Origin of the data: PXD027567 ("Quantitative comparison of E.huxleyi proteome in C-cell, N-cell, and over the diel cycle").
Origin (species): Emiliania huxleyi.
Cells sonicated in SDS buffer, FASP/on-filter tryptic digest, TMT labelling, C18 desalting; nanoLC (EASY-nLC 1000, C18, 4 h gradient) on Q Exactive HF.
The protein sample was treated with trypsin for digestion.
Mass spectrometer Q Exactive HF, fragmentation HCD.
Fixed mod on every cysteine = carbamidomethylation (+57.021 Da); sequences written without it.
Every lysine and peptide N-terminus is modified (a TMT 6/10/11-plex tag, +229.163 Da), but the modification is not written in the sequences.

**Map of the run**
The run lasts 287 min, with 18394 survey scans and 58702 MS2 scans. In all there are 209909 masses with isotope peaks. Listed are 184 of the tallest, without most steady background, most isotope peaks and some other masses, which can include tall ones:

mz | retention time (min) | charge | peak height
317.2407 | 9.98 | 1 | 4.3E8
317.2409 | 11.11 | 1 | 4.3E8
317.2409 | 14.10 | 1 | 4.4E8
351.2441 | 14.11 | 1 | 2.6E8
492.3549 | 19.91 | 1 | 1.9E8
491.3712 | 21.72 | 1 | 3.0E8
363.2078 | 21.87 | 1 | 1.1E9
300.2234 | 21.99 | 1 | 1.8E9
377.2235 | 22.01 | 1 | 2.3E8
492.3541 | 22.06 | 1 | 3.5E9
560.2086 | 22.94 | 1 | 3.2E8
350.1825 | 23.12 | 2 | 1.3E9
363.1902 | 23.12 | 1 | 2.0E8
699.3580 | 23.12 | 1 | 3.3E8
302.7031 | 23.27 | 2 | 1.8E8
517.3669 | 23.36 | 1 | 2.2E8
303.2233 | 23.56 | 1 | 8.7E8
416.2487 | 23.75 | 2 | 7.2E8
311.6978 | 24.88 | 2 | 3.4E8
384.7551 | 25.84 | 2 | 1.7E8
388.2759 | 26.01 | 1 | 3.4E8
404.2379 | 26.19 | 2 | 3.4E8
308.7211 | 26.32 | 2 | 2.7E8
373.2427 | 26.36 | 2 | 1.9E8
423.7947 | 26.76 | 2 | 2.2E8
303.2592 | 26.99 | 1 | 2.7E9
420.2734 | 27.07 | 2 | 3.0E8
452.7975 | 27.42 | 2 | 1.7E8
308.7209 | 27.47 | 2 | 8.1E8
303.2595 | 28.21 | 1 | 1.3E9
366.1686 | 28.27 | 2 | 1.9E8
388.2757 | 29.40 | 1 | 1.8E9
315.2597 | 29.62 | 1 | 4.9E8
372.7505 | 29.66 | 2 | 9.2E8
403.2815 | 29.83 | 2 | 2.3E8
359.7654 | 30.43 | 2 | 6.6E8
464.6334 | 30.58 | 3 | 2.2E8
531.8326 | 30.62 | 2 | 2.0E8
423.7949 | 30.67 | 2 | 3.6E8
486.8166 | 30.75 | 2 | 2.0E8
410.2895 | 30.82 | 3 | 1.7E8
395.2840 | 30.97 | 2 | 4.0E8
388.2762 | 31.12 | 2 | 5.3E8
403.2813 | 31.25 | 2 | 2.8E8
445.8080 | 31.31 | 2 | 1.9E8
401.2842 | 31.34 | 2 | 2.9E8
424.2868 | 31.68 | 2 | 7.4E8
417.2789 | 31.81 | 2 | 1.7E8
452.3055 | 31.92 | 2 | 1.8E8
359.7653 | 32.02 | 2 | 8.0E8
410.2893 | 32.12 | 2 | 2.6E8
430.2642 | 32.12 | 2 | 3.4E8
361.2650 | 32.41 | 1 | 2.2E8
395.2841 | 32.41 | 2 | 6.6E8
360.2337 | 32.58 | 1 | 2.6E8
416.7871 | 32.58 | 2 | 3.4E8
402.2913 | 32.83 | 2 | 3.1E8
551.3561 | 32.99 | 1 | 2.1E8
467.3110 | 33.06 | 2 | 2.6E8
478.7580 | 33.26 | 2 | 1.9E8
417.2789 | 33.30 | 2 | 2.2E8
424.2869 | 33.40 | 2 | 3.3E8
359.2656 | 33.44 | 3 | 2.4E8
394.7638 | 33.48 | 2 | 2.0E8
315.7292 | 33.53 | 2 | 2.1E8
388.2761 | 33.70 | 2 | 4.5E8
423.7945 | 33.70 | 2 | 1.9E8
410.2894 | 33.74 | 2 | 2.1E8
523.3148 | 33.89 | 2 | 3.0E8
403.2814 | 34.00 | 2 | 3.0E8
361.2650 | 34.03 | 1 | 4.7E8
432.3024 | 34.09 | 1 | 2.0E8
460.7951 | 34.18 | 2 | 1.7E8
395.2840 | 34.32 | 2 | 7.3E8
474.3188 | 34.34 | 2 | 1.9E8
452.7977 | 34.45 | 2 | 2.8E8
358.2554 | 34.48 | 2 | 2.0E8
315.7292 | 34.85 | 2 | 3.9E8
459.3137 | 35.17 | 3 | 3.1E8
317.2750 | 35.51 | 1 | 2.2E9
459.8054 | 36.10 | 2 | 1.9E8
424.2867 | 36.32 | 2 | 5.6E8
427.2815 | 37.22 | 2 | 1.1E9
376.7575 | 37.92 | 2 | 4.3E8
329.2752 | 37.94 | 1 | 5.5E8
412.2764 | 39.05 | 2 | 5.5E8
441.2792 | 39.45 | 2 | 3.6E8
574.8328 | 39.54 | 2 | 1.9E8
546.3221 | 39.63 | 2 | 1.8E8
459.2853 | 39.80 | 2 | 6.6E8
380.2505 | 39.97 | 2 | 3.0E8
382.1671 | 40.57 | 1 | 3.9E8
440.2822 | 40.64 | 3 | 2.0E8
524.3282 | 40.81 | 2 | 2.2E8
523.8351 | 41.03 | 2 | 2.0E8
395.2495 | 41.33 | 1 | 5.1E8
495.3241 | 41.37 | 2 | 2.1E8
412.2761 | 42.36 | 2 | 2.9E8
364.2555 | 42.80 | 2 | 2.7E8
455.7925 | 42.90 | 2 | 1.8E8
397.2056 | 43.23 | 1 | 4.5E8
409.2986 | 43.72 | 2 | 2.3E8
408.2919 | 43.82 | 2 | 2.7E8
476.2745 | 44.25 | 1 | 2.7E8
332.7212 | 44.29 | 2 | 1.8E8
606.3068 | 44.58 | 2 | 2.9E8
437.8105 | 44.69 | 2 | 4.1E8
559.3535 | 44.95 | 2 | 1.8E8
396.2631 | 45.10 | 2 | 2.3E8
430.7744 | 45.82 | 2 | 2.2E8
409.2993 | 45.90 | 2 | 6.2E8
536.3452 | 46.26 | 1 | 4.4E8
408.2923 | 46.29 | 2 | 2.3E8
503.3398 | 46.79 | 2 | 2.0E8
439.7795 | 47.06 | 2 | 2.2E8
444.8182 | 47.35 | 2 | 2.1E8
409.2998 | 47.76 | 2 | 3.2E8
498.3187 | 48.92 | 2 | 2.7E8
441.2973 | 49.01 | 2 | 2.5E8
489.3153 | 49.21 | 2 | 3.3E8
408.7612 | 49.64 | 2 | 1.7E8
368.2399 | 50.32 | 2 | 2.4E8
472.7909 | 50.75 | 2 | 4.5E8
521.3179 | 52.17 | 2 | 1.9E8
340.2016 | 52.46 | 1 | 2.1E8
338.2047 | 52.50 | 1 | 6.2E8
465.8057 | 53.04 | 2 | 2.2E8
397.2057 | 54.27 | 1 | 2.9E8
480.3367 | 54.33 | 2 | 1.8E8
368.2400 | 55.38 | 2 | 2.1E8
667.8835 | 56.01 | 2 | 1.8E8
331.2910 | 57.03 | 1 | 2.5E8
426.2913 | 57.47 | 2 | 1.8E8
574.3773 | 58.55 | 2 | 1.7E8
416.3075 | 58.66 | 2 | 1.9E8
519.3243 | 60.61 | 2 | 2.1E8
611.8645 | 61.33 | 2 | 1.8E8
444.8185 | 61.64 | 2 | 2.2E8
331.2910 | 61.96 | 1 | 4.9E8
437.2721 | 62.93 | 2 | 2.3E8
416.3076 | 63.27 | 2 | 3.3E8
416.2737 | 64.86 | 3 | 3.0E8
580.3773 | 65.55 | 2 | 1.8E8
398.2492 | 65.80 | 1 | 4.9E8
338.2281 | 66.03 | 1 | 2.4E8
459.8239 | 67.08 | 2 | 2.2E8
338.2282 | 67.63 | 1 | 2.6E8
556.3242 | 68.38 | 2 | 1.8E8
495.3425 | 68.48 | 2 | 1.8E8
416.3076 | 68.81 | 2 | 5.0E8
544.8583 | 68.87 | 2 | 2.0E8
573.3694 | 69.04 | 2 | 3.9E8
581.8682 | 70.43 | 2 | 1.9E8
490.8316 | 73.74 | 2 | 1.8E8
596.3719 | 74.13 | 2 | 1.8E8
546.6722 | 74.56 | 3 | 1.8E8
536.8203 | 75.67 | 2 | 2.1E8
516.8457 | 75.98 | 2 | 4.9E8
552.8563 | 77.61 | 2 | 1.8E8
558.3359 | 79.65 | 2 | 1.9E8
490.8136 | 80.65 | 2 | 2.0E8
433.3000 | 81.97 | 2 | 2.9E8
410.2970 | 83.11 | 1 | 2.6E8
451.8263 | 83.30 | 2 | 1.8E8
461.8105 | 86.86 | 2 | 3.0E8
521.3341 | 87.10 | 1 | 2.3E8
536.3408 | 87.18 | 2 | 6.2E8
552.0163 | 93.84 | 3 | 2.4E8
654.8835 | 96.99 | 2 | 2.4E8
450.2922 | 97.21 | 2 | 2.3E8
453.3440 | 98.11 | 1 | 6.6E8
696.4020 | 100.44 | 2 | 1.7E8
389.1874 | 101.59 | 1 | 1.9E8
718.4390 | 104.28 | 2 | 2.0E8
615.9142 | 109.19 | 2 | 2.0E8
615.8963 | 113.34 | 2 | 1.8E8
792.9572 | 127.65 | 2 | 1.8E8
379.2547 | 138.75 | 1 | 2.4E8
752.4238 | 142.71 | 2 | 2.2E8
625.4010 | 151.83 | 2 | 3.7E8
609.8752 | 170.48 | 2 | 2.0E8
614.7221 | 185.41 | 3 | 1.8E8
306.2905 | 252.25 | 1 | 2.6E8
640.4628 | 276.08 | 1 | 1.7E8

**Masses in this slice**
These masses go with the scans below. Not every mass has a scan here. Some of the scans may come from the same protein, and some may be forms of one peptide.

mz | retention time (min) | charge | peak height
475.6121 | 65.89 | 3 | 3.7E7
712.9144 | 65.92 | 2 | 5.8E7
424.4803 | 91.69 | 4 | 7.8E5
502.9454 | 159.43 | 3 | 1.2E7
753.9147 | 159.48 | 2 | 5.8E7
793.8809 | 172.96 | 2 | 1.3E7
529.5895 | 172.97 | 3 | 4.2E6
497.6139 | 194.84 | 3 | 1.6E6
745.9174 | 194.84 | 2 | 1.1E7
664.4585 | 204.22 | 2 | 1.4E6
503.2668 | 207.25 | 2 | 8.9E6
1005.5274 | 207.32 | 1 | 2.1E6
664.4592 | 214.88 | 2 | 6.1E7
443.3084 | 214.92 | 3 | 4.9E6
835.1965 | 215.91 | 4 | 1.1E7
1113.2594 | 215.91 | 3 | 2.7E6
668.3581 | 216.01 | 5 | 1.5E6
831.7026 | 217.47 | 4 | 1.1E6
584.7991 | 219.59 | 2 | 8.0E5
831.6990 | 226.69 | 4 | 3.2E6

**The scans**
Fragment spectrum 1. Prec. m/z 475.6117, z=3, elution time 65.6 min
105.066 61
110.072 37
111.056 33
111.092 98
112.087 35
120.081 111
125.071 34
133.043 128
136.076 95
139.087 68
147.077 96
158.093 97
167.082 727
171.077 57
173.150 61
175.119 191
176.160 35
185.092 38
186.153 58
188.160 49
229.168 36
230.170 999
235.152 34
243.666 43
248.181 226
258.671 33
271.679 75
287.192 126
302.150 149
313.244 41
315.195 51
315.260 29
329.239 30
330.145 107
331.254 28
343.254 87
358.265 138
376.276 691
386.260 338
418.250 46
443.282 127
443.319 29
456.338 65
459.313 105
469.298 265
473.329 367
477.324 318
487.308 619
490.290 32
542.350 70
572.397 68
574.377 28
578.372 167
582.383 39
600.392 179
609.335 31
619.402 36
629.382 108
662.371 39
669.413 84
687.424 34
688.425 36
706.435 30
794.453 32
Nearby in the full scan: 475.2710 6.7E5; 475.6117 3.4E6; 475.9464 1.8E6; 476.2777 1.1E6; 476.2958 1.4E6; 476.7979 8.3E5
Proposed peptides:
#1 GVTISCTTK 99%
Ions assigned:
y1+	376.28
y2+	477.32
y3+	578.37
b1+	287.19
b2+	386.26
b3+	487.31
b4+	600.39
b5+	687.42
b3-H2O+	469.30
b4-H2O+	582.38
b5-H2O+	669.41
a2+	358.27
a3+	459.31
a4+	572.40
imm C(cam)	133.04
intact tag	230.17

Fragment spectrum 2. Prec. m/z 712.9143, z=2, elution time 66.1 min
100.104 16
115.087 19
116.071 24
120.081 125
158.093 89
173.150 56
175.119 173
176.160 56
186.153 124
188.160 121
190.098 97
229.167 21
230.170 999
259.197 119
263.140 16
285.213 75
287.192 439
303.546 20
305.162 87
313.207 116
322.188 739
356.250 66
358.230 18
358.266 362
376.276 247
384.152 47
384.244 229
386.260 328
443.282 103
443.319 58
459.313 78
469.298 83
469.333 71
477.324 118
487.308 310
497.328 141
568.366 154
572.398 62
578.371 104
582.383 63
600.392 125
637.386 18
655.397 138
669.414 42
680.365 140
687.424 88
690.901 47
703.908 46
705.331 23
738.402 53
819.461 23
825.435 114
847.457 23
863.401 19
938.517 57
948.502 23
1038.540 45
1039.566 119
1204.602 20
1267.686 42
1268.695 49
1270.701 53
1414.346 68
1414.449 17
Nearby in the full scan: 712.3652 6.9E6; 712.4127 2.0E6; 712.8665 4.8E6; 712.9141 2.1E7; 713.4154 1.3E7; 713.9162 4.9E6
The same neutral mass as scan 1, at another charge. Shared peaks include scan 1's b1+, b2+, b3+, b4+, b5+, y1+, y2+ and y3+.
Proposed peptides:
#1 GVTISCTTK 99%
Ions assigned:
y1+	376.28
y2+	477.32
y3+	578.37
y4+	738.40
y5+	825.44
y6+	938.52
y7+	1039.57
b1+	287.19
b2+	386.26
b3+	487.31
b4+	600.39
b5+	687.42
b6+	847.46
b7+	948.50
b3-H2O+	469.30
b4-H2O+	582.38
b5-H2O+	669.41
a1+	259.20
a2+	358.27
a3+	459.31
a4+	572.40
a6+	819.46
parent-H2O++	703.91
intact tag	230.17

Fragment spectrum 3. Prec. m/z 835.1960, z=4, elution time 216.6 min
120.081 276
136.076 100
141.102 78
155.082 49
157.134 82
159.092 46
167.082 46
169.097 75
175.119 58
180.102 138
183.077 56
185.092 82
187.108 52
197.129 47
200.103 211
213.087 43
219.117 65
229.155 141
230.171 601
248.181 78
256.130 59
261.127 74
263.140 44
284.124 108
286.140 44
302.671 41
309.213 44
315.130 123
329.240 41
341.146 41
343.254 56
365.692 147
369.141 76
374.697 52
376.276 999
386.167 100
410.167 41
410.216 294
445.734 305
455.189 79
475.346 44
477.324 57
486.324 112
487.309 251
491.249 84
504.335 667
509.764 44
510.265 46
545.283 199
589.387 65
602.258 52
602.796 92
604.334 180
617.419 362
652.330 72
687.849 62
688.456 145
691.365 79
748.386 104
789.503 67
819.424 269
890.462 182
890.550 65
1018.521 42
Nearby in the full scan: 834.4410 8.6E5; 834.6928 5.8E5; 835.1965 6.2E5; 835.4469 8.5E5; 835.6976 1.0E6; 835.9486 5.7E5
Proposed peptides:
#1 NM[Oxidation]ISGAAQADVALLM[Oxidation]VPADGNFTTAIQK 90%
Ions assigned:
y1+	376.28
y2+	504.34
y3+	617.42
y3++	309.21
y4+	688.46
y5+	789.50
y6+	890.55
b2+	491.25
b3+	604.33
b4+	691.37
b5+	748.39
b6+	819.42
b7+	890.46
b8+	1018.52
y2-H2O+	486.32
y2-NH3+	487.31
internal PA-CO	141.10
internal PA	169.10
internal VP	197.13
internal AQ	200.10
internal M[Oxidation]I	261.13
internal PAD	284.12
internal ADV	286.14
internal QAD	315.13
internal PADG	341.15
internal AQAD	386.17
internal PADGN	455.19
internal PADGNF	602.26
imm F	120.08
intact tag	230.17

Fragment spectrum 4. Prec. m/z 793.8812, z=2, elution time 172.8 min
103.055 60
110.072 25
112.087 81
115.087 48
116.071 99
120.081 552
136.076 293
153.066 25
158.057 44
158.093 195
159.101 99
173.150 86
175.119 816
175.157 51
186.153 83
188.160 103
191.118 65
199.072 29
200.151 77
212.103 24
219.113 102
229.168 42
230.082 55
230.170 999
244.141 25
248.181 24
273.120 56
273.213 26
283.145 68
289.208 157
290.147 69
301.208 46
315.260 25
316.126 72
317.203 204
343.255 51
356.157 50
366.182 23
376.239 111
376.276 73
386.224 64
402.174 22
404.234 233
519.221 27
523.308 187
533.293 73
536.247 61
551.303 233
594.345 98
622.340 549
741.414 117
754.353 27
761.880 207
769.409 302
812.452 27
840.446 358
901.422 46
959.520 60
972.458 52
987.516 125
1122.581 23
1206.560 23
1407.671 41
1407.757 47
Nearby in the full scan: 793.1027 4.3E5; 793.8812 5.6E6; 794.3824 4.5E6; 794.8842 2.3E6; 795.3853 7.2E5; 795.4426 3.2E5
Proposed peptides:
#1 SSFAFAFYM[Oxidation]DR 99%
Ions assigned:
y1+	175.12
y2+	290.15
b1+	317.20
b2+	404.23
b3+	551.30
b4+	622.34
b5+	769.41
b6+	840.45
b7+	987.52
y1-NH3+	158.09
y2-NH3+	273.12
y4-CH4SO+	536.25
y6-CH4SO+	754.35
y7-CH4SO+	901.42
y8-CH4SO+	972.46
y10-CH4SO+	1206.56
b2-H2O+	386.22
b3-H2O+	533.29
a1+	289.21
a2+	376.24
a3+	523.31
a4+	594.35
a5+	741.41
a6+	812.45
a7+	959.52
parent-CH4SO++	761.88
internal FA-CO	191.12
internal FA	219.11
internal FAF	366.18
imm R-NH3	112.09
imm F	120.08
imm Y	136.08
intact tag	230.17

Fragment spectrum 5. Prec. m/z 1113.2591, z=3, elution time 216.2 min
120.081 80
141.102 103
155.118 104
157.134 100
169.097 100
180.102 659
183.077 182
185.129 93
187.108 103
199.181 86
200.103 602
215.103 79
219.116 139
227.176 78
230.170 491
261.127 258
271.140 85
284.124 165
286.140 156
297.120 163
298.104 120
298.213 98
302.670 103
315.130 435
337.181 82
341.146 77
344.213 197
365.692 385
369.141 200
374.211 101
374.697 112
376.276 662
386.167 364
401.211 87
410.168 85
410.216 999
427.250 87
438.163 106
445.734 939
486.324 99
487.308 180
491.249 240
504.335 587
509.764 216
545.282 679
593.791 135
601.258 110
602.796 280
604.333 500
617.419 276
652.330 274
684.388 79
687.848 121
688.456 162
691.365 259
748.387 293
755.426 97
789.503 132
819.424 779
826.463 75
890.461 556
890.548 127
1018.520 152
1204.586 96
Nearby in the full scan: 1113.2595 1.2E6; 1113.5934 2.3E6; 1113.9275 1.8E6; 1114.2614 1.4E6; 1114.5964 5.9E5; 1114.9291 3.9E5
The same neutral mass as scan 3, at another charge and at about the same time. Recurring here: scan 3's b7+, b8+, y1+, y2+, y3+, y4+, y5+ and y6+.
Proposed peptides:
#1 NM[Oxidation]ISGAAQADVALLM[Oxidation]VPADGNFTTAIQK 99%
Ions assigned:
y1+	376.28
y2+	504.34
y3+	617.42
y4+	688.46
y5+	789.50
y6+	890.55
b1+	344.21
b2+	491.25
b3+	604.33
b4+	691.37
b5+	748.39
b6+	819.42
b7+	890.46
b8+	1018.52
b10+	1204.59
y2-H2O+	486.32
y2-NH3+	487.31
b2-CH4SO+	427.25
b5-CH4SO+	684.39
b6-CH4SO+	755.43
b7-CH4SO+	826.46
internal GAA	200.10
internal AAQ	271.14
internal PAD	284.12
internal ADV	286.14
internal ALL	298.21
internal QAD	315.13
internal PADG	341.15
internal LLM[Oxidation]	374.21
internal AQAD	386.17
imm F	120.08
intact tag	230.17

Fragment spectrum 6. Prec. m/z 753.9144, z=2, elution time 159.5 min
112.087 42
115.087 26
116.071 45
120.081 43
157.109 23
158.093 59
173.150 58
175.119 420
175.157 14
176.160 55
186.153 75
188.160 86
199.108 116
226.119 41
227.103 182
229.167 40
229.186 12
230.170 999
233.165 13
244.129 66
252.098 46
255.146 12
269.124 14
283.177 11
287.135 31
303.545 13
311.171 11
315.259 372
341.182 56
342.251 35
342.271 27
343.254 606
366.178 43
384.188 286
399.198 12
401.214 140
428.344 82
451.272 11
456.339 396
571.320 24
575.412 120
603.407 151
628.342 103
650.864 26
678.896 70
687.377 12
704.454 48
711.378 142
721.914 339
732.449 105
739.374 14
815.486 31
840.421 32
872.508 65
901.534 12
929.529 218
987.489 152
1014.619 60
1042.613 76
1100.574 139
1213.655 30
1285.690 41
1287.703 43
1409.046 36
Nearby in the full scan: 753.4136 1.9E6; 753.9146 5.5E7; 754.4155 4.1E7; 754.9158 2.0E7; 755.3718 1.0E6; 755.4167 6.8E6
Proposed peptides:
#1 LLFEM[Oxidation]GGIPER 99%
Ions assigned:
y1+	175.12
y3+	401.21
y5+	571.32
y6+	628.34
b1+	343.25
b2+	456.34
b3+	603.41
b4+	732.45
y1-H2O+	157.11
y1-NH3+	158.09
y2-NH3+	287.14
y3-NH3+	384.19
y7-CH4SO+	711.38
y8-CH4SO+	840.42
y9-CH4SO+	987.49
y10-CH4SO+	1100.57
b5-CH4SO+	815.49
b6-CH4SO+	872.51
b7-CH4SO+	929.53
b8-CH4SO+	1042.61
a1+	315.26
a2+	428.34
a3+	575.41
a4+	704.45
parent-CH4SO++	721.91
internal PE-CO	199.11
internal PE	227.10
imm R-NH3	112.09
imm F	120.08
intact tag	230.17

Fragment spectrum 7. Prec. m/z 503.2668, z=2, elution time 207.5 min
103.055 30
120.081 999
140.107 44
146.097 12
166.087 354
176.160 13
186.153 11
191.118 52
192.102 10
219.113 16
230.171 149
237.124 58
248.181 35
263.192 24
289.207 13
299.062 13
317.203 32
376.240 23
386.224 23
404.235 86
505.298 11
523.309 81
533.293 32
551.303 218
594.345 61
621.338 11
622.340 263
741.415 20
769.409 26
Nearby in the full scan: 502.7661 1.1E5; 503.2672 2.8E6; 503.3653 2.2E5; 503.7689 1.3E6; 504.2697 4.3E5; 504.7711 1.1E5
Compared with scan 4, this peptide measures about 581.23 Da lighter. The peaks in common include that scan's b1+, b2+, b3+, b4+ and b5+.
Proposed peptides:
#1 SSFAFAF 99%
Ions assigned:
y1+	166.09
y2+	237.12
b1+	317.20
b2+	404.24
b3+	551.30
b4+	622.34
b5+	769.41
y2-H2O+	219.11
b2-H2O+	386.22
b3-H2O+	533.29
a1+	289.21
a2+	376.24
a3+	523.31
a4+	594.35
a5+	741.42
imm F	120.08
intact tag	230.17

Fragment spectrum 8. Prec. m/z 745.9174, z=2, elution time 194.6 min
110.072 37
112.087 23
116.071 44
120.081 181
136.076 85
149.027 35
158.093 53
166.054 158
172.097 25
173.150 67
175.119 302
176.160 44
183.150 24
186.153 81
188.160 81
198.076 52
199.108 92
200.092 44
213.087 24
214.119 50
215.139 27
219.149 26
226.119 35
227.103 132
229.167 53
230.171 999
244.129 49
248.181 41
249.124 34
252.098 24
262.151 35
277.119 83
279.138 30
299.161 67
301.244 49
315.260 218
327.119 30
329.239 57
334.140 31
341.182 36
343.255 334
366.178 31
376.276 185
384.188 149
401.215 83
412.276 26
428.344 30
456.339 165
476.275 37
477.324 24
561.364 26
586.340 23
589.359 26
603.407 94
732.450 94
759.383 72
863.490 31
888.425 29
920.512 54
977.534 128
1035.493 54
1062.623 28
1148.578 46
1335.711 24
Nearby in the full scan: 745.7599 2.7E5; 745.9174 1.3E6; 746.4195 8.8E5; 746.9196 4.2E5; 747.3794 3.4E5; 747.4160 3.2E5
Against scan 6, this peptide measures about 15.99 Da lighter. Shared peaks include scan 6's b1+, b2+, b3+, b4+, y1+ and y3+.
Proposed peptides:
#1 LLFEMGGIPER 99%
Ions assigned:
y1+	175.12
y3+	401.22
y7+	759.38
y8+	888.43
y9+	1035.49
y10+	1148.58
b1+	343.26
b2+	456.34
b3+	603.41
b4+	732.45
b5+	863.49
b6+	920.51
b7+	977.53
y1-NH3+	158.09
y3-NH3+	384.19
a1+	315.26
a2+	428.34
imm R-NH3	112.09
imm F	120.08
intact tag	230.17

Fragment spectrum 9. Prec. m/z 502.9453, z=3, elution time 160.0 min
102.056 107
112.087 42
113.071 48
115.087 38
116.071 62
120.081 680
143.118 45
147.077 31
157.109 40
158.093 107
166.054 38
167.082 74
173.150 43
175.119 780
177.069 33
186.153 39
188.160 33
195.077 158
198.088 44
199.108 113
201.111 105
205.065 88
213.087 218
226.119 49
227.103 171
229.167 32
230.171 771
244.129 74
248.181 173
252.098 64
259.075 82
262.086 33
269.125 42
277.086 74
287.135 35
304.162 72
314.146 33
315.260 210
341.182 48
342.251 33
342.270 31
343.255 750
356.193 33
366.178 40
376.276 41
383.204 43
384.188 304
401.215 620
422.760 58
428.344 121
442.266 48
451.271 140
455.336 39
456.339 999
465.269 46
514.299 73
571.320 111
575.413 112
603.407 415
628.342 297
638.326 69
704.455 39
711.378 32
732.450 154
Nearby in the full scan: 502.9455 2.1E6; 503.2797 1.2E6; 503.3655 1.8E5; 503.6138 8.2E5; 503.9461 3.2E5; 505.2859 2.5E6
The same neutral mass as scan 6, at another charge. Recurring here: that scan's b1+, b2+, b3+, b4+, y1+, y3+, y5+ and y6+.
Proposed peptides:
#1 LLFEM[Oxidation]GGIPER 99%
Ions assigned:
y1+	175.12
y2+	304.16
y3+	401.22
y3++	201.11
y4+	514.30
y5+	571.32
y6+	628.34
b1+	343.26
b2+	456.34
b3+	603.41
b4+	732.45
y1-H2O+	157.11
y1-NH3+	158.09
y2-NH3+	287.14
y3-H2O+	383.20
y3-NH3+	384.19
y7-CH4SO+	711.38
a1+	315.26
a2+	428.34
a3+	575.41
a4+	704.46
internal M[Oxidation]G-CO	177.07
internal PE-CO	199.11
internal M[Oxidation]G	205.07
internal PE	227.10
internal EM[Oxidation]-H2O	259.08
internal M[Oxidation]GG	262.09
internal EM[Oxidation]	277.09
imm E	102.06
imm R-NH3	112.09
imm F	120.08
intact tag	230.17

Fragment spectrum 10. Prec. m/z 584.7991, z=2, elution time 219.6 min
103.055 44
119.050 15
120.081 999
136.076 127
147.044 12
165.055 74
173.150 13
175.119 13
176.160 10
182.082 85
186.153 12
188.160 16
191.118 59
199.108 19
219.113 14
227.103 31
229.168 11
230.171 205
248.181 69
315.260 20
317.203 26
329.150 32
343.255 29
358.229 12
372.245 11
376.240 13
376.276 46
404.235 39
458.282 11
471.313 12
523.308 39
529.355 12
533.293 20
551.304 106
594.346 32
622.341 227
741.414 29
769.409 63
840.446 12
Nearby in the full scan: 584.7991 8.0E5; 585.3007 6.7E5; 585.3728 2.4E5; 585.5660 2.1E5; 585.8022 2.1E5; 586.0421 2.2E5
Compared with scan 7, this peptide measures about 163.06 Da heavier. Shared peaks include that scan's b1+, b2+, b3+, b4+ and b5+. Shifted by that mass: that scan's y1+ to 329.15 (y2+ here).
Proposed peptides:
#1 SSFAFAFY 99%
Ions assigned:
y1+	182.08
y2+	329.15
b1+	317.20
b2+	404.24
b3+	551.30
b4+	622.34
b5+	769.41
b6+	840.45
b3-H2O+	533.29
a2+	376.24
a3+	523.31
a4+	594.35
a5+	741.41
internal FA-CO	191.12
internal FA	219.11
imm F	120.08
imm Y	136.08
intact tag	230.17

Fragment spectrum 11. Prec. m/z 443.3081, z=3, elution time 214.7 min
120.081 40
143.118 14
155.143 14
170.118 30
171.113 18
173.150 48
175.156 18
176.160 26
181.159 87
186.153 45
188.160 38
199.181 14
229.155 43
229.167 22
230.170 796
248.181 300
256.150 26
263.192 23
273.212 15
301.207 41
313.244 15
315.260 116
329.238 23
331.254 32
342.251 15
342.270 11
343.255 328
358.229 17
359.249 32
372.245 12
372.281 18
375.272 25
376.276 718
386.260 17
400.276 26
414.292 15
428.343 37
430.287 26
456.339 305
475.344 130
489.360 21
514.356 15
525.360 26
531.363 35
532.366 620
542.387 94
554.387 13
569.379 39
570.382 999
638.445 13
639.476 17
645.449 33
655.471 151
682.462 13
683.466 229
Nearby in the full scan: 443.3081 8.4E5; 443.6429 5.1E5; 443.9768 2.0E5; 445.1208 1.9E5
Proposed peptides:
#1 LLNLLGVK 99%
Ions assigned:
y1+	376.28
y2+	475.34
y3+	532.37
y4+	645.45
b1+	343.26
b2+	456.34
b3+	570.38
b4+	683.47
y1-NH3+	359.25
y3-H2O+	514.36
a1+	315.26
a2+	428.34
a3+	542.39
a4+	655.47
internal LG-CO	143.12
internal LG	171.11
intact tag	230.17

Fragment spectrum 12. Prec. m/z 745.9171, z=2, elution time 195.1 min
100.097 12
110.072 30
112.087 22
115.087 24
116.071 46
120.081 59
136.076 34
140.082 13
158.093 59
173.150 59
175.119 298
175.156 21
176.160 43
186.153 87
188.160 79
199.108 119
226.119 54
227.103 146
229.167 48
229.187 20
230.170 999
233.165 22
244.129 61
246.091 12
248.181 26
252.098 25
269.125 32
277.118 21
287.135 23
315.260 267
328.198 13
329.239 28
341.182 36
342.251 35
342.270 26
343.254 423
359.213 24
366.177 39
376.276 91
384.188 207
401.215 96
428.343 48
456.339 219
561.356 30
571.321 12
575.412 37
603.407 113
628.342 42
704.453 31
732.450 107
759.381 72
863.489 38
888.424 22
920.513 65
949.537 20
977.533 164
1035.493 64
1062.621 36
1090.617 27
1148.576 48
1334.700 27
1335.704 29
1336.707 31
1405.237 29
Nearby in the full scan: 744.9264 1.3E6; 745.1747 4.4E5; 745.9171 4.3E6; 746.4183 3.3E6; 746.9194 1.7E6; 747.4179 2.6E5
Same precursor as scan 8. Recurring here: scan 8's b6+, b7+, y1+, y3+, y7+, y8+, y9+ and y10+.
Proposed peptides:
#1 LLFEMGGIPER 99%
Ions assigned:
y1+	175.12
y3+	401.22
y5+	571.32
y6+	628.34
y7+	759.38
y8+	888.42
y9+	1035.49
y10+	1148.58
b1+	343.25
b2+	456.34
b3+	603.41
b4+	732.45
b5+	863.49
b6+	920.51
b7+	977.53
b8+	1090.62
y1-NH3+	158.09
y2-NH3+	287.14
y3-NH3+	384.19
a1+	315.26
a2+	428.34
a3+	575.41
a4+	704.45
a7+	949.54
a8+	1062.62
internal PE-CO	199.11
internal PE	227.10
internal MGG	246.09
internal FE	277.12
imm R-NH3	112.09
imm F	120.08
intact tag	230.17

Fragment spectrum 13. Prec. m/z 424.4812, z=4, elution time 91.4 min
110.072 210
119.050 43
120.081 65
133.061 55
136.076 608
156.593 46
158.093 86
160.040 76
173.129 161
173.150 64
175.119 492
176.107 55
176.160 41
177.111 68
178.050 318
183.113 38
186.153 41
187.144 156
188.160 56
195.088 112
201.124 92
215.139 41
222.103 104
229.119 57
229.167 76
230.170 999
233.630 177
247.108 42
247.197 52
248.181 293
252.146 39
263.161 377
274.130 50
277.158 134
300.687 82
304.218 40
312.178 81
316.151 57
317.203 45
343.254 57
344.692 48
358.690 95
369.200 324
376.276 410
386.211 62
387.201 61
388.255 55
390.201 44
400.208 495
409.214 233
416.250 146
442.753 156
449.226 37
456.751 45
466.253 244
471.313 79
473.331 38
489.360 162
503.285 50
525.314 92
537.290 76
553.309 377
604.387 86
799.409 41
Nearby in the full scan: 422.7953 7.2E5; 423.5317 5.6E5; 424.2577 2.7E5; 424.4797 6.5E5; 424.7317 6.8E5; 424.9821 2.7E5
Proposed peptides:
#1 WHYTIIDAPGHR 99%
Ions assigned:
y1+	175.12
y2+	312.18
y2++	156.59
y3+	369.20
y4+	466.25
y4++	233.63
y5+	537.29
b1+	416.25
b2+	553.31
b2++	277.16
b3++	358.69
b4++	409.21
y1-NH3+	158.09
y4-NH3+	449.23
b4-H2O+	799.41
b4-H2O++	400.21
b5-H2O++	456.75
a1+	388.26
a2+	525.31
internal TI-CO	187.14
internal GH	195.09
internal ID-CO	201.12
internal TI	215.14
internal ID	229.12
imm H	110.07
imm Y	136.08
intact tag	230.17

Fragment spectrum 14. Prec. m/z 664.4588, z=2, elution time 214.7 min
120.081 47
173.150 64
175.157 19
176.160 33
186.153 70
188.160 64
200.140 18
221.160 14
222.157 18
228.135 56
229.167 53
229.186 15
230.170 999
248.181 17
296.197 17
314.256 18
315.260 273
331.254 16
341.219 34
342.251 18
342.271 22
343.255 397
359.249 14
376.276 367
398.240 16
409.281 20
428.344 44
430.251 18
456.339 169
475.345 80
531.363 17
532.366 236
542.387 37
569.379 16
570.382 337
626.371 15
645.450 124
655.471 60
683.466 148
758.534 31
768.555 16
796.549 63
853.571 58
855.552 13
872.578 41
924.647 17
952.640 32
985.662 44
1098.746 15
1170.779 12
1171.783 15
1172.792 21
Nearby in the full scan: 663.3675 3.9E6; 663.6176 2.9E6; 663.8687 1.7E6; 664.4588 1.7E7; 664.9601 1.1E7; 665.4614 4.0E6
Same neutral mass as scan 11, in a different charge state and at about the same time. The peaks in common include that scan's b1+, b2+, b3+, b4+, y1+, y2+, y3+ and y4+.
Proposed peptides:
#1 LLNLLGVK 99%
Ions assigned:
y1+	376.28
y2+	475.35
y3+	532.37
y4+	645.45
y5+	758.53
y6+	872.58
y7+	985.66
b1+	343.26
b2+	456.34
b3+	570.38
b4+	683.47
b5+	796.55
b6+	853.57
b7+	952.64
y1-NH3+	359.25
y6-NH3+	855.55
a1+	315.26
a2+	428.34
a3+	542.39
a4+	655.47
a5+	768.56
a7+	924.65
internal LN-CO	200.14
internal LN	228.14
internal LNL	341.22
internal NLLG	398.24
intact tag	230.17

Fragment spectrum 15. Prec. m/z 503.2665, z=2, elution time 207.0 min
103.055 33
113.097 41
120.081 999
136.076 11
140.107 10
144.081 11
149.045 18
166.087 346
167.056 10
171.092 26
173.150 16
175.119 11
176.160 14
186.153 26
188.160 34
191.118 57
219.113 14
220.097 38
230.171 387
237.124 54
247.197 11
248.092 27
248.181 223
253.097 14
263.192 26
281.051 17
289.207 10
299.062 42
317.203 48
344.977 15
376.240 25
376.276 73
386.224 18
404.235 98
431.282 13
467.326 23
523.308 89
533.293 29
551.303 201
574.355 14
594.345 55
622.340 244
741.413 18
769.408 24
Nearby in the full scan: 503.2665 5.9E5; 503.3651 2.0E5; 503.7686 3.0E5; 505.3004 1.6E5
Same precursor as scan 7. The peaks in common include that scan's b1+, b2+, b3+, b4+, b5+, y1+ and y2+.
Proposed peptides:
#1 SSFAFAF 99%
Ions assigned:
y1+	166.09
y2+	237.12
b1+	317.20
b2+	404.24
b3+	551.30
b4+	622.34
b5+	769.41
y2-H2O+	219.11
b2-H2O+	386.22
b3-H2O+	533.29
a1+	289.21
a2+	376.24
a3+	523.31
a4+	594.35
a5+	741.41
imm F	120.08
intact tag	230.17

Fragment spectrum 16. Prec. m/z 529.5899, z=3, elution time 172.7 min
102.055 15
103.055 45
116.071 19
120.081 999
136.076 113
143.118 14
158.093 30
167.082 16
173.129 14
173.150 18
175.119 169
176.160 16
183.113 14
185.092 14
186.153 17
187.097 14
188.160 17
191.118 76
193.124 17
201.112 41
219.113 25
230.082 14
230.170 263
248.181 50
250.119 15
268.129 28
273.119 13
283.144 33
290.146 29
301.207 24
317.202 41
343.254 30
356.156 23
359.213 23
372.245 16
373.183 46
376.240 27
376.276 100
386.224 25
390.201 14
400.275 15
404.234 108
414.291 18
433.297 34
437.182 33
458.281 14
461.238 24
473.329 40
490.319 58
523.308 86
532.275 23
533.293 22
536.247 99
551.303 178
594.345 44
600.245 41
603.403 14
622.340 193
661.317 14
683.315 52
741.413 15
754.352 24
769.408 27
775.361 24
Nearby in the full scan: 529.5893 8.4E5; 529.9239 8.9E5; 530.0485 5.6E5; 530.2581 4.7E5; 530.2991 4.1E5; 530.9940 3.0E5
Same neutral mass as scan 4, in a different charge state and at about the same time. The peaks in common include scan 4's b1+, b2+, b3+, b4+, b5+, y1+ and y2+.
Proposed peptides:
#1 SSFAFAFYM[Oxidation]DR 99%
Ions assigned:
y1+	175.12
y2+	290.15
y3+	437.18
y4+	600.25
b1+	317.20
b2+	404.23
b3+	551.30
b4+	622.34
b5+	769.41
y1-NH3+	158.09
y2-NH3+	273.12
y3-CH4SO+	373.18
y4-CH4SO+	536.25
y5-CH4SO+	683.32
y6-CH4SO+	754.35
b2-H2O+	386.22
b3-H2O+	533.29
a2+	376.24
a3+	523.31
a4+	594.35
a5+	741.41
internal FA-CO	191.12
internal FA	219.11
imm F	120.08
imm Y	136.08
intact tag	230.17

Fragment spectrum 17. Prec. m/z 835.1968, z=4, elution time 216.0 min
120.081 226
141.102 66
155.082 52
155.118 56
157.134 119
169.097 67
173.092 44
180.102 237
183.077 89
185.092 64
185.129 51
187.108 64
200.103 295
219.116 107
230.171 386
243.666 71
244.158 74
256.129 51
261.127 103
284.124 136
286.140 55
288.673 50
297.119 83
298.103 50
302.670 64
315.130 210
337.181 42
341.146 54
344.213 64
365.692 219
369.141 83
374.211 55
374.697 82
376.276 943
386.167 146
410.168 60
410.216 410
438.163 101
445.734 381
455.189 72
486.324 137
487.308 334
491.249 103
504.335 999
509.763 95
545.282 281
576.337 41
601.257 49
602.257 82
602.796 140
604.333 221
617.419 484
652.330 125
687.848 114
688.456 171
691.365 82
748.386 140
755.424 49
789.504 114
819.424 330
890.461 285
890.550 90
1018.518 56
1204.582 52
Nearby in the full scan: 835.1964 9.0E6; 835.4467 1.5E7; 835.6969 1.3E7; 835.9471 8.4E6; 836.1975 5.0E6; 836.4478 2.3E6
Same neutral mass as scan 5, at another charge and at about the same time. Shared peaks include scan 5's b8+, b10+, y1+, y2+, y3+, y4+, y5+ and y6+.
Proposed peptides:
#1 NM[Oxidation]ISGAAQADVALLM[Oxidation]VPADGNFTTAIQK 99%
Ions assigned:
y1+	376.28
y2+	504.34
y3+	617.42
y4+	688.46
y5+	789.50
y6+	890.55
y8++	576.34
b1+	344.21
b2+	491.25
b3+	604.33
b4+	691.37
b5+	748.39
b6+	819.42
b7+	890.46
b8+	1018.52
b10+	1204.58
y2-H2O+	486.32
y2-NH3+	487.31
y2-NH3++	244.16
b6-CH4SO+	755.42
internal PA-CO	141.10
internal TA-H2O	155.08
internal AL-CO	157.13
internal PA	169.10
internal TA	173.09
internal AL	185.13
internal AQ	200.10
internal M[Oxidation]I	261.13
internal PAD	284.12
internal ADV	286.14
internal QAD	315.13
internal PADG	341.15
internal LLM[Oxidation]	374.21
internal AQAD	386.17
internal PADGN	455.19
internal PADGNF	602.26
imm F	120.08
intact tag	230.17

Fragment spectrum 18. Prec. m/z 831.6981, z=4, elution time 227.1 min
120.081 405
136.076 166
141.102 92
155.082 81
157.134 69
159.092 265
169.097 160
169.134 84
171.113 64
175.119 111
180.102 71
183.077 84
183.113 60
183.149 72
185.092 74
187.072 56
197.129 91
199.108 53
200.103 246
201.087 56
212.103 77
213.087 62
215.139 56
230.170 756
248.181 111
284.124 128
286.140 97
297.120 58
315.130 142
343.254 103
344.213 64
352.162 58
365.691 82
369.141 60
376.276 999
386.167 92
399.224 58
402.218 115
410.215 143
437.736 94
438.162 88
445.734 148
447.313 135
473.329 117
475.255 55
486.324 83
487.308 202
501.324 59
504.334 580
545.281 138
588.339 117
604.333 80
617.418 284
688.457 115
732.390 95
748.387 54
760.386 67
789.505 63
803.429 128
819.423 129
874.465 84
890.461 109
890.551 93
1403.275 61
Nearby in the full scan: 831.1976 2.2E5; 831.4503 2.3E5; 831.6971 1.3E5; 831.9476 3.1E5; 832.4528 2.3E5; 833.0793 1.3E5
Proposed peptides:
#1 NM[Oxidation]ISGAAQADVALLMVPADGNFTTAIQK with an M+2 precursor 70%
#2 NMISGAAQADVALLM[Oxidation]VPADGNFTTAIQK with an M+2 precursor 15%
Positional isomers that this scan does not fully resolve.
Ions assigned, taking the likeliest candidate:
y1+	376.28
y2+	504.33
y3+	617.42
y4+	688.46
y5+	789.51
y6+	890.55
b1+	344.21
b3+	604.33
b5+	748.39
b6+	819.42
b7+	890.46
y2-H2O+	486.32
y2-NH3+	487.31
internal GAA	200.10
internal PAD	284.12
internal ADV	286.14
internal QAD	315.13
internal AQAD	386.17
internal DVAL	399.22
imm F	120.08
intact tag	230.17

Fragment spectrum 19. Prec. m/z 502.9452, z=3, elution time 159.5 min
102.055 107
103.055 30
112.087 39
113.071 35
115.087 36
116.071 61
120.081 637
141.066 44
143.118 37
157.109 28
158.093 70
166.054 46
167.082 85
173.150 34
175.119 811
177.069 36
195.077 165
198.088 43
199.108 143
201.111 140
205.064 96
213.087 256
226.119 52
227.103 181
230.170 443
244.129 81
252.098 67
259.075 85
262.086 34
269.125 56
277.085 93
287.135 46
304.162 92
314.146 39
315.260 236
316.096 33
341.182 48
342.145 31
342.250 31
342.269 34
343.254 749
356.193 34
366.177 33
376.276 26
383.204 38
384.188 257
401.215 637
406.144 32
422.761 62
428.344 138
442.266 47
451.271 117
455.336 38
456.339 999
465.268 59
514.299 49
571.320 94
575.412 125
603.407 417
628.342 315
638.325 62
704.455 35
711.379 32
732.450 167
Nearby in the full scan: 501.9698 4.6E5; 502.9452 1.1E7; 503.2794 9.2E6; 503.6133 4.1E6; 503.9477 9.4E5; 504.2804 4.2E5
The same precursor as scan 9. Recurring here: that scan's b4+, y1+, y2+, y3+, y3++, y4+, y5+ and y6+.
Proposed peptides:
#1 LLFEM[Oxidation]GGIPER 99%
Ions assigned:
y1+	175.12
y2+	304.16
y3+	401.22
y3++	201.11
y4+	514.30
y5+	571.32
y6+	628.34
b1+	343.25
b2+	456.34
b3+	603.41
b4+	732.45
y1-H2O+	157.11
y1-NH3+	158.09
y2-NH3+	287.14
y3-H2O+	383.20
y3-NH3+	384.19
y7-CH4SO+	711.38
a1+	315.26
a2+	428.34
a3+	575.41
a4+	704.46
internal M[Oxidation]G-CO	177.07
internal PE-CO	199.11
internal M[Oxidation]G	205.06
internal PE	227.10
internal EM[Oxidation]-H2O	259.08
internal M[Oxidation]GG	262.09
internal EM[Oxidation]	277.09
imm E	102.06
imm R-NH3	112.09
imm F	120.08
intact tag	230.17

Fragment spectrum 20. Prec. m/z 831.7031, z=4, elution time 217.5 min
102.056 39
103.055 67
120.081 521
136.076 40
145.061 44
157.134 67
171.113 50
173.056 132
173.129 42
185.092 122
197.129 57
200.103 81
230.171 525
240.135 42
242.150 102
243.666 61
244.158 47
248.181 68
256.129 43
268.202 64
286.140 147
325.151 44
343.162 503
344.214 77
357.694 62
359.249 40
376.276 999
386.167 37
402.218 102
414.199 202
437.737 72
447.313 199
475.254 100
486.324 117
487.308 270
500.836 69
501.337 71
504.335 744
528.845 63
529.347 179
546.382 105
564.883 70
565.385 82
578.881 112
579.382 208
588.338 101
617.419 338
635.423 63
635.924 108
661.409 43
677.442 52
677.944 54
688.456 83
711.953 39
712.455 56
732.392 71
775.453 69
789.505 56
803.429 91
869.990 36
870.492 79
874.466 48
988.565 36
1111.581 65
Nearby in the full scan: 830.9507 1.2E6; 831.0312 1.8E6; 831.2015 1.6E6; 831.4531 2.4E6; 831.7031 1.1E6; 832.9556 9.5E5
Proposed peptides:
#1 NMISGAAQADVALLM[Oxidation]VPADGNFTTAIQK with an M+2 precursor 85%
Ions assigned:
y1+	376.28
y2+	504.34
y3+	617.42
y4+	688.46
y5+	789.51
b1+	344.21
b2+	475.25
b3+	588.34
b5+	732.39
b6+	803.43
b7+	874.47
y1-NH3+	359.25
y2-H2O+	486.32
y2-NH3+	487.31
y2-NH3++	244.16
internal SG	145.06
internal VA	171.11
internal DG	173.06
internal VP	197.13
internal AQ	200.10
internal IQ	242.15
internal ADV	286.14
internal AQAD	386.17
internal QADV	414.20
imm F	120.08
intact tag	230.17

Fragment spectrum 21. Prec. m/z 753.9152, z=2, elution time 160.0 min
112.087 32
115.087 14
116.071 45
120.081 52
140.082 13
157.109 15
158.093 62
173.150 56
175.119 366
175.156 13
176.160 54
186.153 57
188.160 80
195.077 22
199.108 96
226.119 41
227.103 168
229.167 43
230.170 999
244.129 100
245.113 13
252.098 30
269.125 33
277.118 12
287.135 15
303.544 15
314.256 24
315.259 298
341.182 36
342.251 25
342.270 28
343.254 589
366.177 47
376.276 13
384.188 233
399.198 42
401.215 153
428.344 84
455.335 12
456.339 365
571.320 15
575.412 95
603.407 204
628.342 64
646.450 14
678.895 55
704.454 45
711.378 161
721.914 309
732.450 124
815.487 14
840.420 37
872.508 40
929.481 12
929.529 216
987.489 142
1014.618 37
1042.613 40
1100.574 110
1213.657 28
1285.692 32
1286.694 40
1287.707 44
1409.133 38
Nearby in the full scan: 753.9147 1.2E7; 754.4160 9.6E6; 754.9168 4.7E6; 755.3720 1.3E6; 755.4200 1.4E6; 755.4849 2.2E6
Same precursor as scan 6. The peaks in common include that scan's b1+, b2+, b3+, b4+, y1+, y3+, y5+ and y6+.
Proposed peptides:
#1 LLFEM[Oxidation]GGIPER 99%
Ions assigned:
y1+	175.12
y3+	401.22
y5+	571.32
y6+	628.34
b1+	343.25
b2+	456.34
b3+	603.41
b4+	732.45
y1-H2O+	157.11
y1-NH3+	158.09
y2-NH3+	287.14
y3-NH3+	384.19
y7-CH4SO+	711.38
y8-CH4SO+	840.42
y9-CH4SO+	987.49
y10-CH4SO+	1100.57
b5-CH4SO+	815.49
b6-CH4SO+	872.51
b7-CH4SO+	929.53
b8-CH4SO+	1042.61
a1+	315.26
a2+	428.34
a3+	575.41
a4+	704.45
parent-CH4SO++	721.91
internal PE-CO	199.11
internal PE	227.10
internal FE	277.12
imm R-NH3	112.09
imm F	120.08
intact tag	230.17

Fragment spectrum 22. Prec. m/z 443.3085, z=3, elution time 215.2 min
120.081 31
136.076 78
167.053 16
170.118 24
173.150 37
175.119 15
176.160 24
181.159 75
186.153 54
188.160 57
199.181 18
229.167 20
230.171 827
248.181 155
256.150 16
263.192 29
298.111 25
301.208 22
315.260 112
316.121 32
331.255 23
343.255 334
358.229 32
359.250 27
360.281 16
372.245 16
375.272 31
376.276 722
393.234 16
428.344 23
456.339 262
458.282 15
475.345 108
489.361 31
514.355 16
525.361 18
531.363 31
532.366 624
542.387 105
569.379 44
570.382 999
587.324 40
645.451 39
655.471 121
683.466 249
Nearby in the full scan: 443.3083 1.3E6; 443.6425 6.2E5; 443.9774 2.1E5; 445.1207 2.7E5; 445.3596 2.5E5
The same neutral mass as scan 14, in a different charge state and at about the same time. Shared peaks include that scan's b1+, b2+, b3+, b4+, y1+, y2+, y3+ and y4+.
Proposed peptides:
#1 LLNLLGVK 99%
Ions assigned:
y1+	376.28
y2+	475.35
y3+	532.37
y4+	645.45
b1+	343.26
b2+	456.34
b3+	570.38
b4+	683.47
y1-NH3+	359.25
y3-H2O+	514.36
a1+	315.26
a2+	428.34
a3+	542.39
a4+	655.47
intact tag	230.17

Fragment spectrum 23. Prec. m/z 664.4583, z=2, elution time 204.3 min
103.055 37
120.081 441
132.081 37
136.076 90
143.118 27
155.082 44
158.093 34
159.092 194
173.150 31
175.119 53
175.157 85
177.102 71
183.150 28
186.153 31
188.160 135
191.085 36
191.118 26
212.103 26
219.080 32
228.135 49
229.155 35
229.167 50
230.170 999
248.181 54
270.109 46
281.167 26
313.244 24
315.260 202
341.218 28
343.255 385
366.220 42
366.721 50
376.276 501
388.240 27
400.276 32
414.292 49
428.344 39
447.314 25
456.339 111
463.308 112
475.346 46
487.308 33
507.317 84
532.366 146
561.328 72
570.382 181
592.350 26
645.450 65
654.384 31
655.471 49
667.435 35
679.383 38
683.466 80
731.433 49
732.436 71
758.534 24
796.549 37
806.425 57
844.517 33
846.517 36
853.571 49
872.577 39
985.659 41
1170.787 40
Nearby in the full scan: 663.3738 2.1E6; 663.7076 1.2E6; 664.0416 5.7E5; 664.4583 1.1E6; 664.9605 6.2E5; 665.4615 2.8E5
Same neutral mass as scan 11, in a different charge state, but 10 min earlier. Shared peaks include scan 11's b1+, b2+, b3+, b4+, y1+, y2+, y3+ and y4+.
Proposed peptides:
#1 LLNLLGVK 99%
Ions assigned:
y1+	376.28
y2+	475.35
y3+	532.37
y4+	645.45
y5+	758.53
y6+	872.58
y7+	985.66
b1+	343.26
b2+	456.34
b3+	570.38
b4+	683.47
b5+	796.55
b6+	853.57
a1+	315.26
a2+	428.34
a4+	655.47
internal LNL	341.22
intact tag	230.17
Probably co-isolated: LAM[Oxidation]LGIM[Oxidation]AFVSESK (3+, m/z 663.04): b2+ 414.29, y2+ 463.31, b3+ 561.33, y3+ 592.35, y4+ 679.38, b5+ 731.43, b6+ 844.52

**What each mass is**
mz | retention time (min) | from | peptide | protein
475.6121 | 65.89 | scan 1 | GVTISCTTK | EFG1
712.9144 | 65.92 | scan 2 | GVTISCTTK | EFG1
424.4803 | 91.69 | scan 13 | WHYTIIDAPGHR | EFG1
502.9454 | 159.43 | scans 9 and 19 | LLFEM[Oxidation]GGIPER | EFG1
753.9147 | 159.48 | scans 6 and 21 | LLFEM[Oxidation]GGIPER | EFG1
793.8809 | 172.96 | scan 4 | SSFAFAFYM[Oxidation]DR | EFG1
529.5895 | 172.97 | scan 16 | SSFAFAFYM[Oxidation]DR | EFG1
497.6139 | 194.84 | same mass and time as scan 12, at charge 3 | LLFEMGGIPER | EFG1
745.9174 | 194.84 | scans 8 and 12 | LLFEMGGIPER | EFG1
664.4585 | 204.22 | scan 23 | LLNLLGVK | a variant or close relative of EFG1
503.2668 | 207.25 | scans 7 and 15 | SSFAFAF | EFG1
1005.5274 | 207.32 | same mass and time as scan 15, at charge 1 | SSFAFAF | EFG1
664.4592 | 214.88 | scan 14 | LLNLLGVK | a variant or close relative of EFG1
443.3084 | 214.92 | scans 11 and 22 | LLNLLGVK | a variant or close relative of EFG1
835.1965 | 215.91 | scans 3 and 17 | NM[Oxidation]ISGAAQADVALLM[Oxidation]VPADGNFTTAIQK | EFG1
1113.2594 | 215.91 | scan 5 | NM[Oxidation]ISGAAQADVALLM[Oxidation]VPADGNFTTAIQK | EFG1
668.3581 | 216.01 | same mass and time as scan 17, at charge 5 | NM[Oxidation]ISGAAQADVALLM[Oxidation]VPADGNFTTAIQK | EFG1
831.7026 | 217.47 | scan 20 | NMISGAAQADVALLM[Oxidation]VPADGNFTTAIQK with an M+2 precursor | EFG1
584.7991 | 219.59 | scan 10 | SSFAFAFY | EFG1
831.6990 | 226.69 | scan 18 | NM[Oxidation]ISGAAQADVALLMVPADGNFTTAIQK with an M+2 precursor (site uncertain) | EFG1

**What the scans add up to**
- Scans 1, 2, 3, 4, 5, 6, 7, 8, 9, 10, 11, 12, 13, 14, 15, 16, 17, 18, 19, 20, 21, 22 and 23: 8 peptides of Putative EF-1 alpha/Tu like protein (EFG1, R1FPY6) or of its close relatives.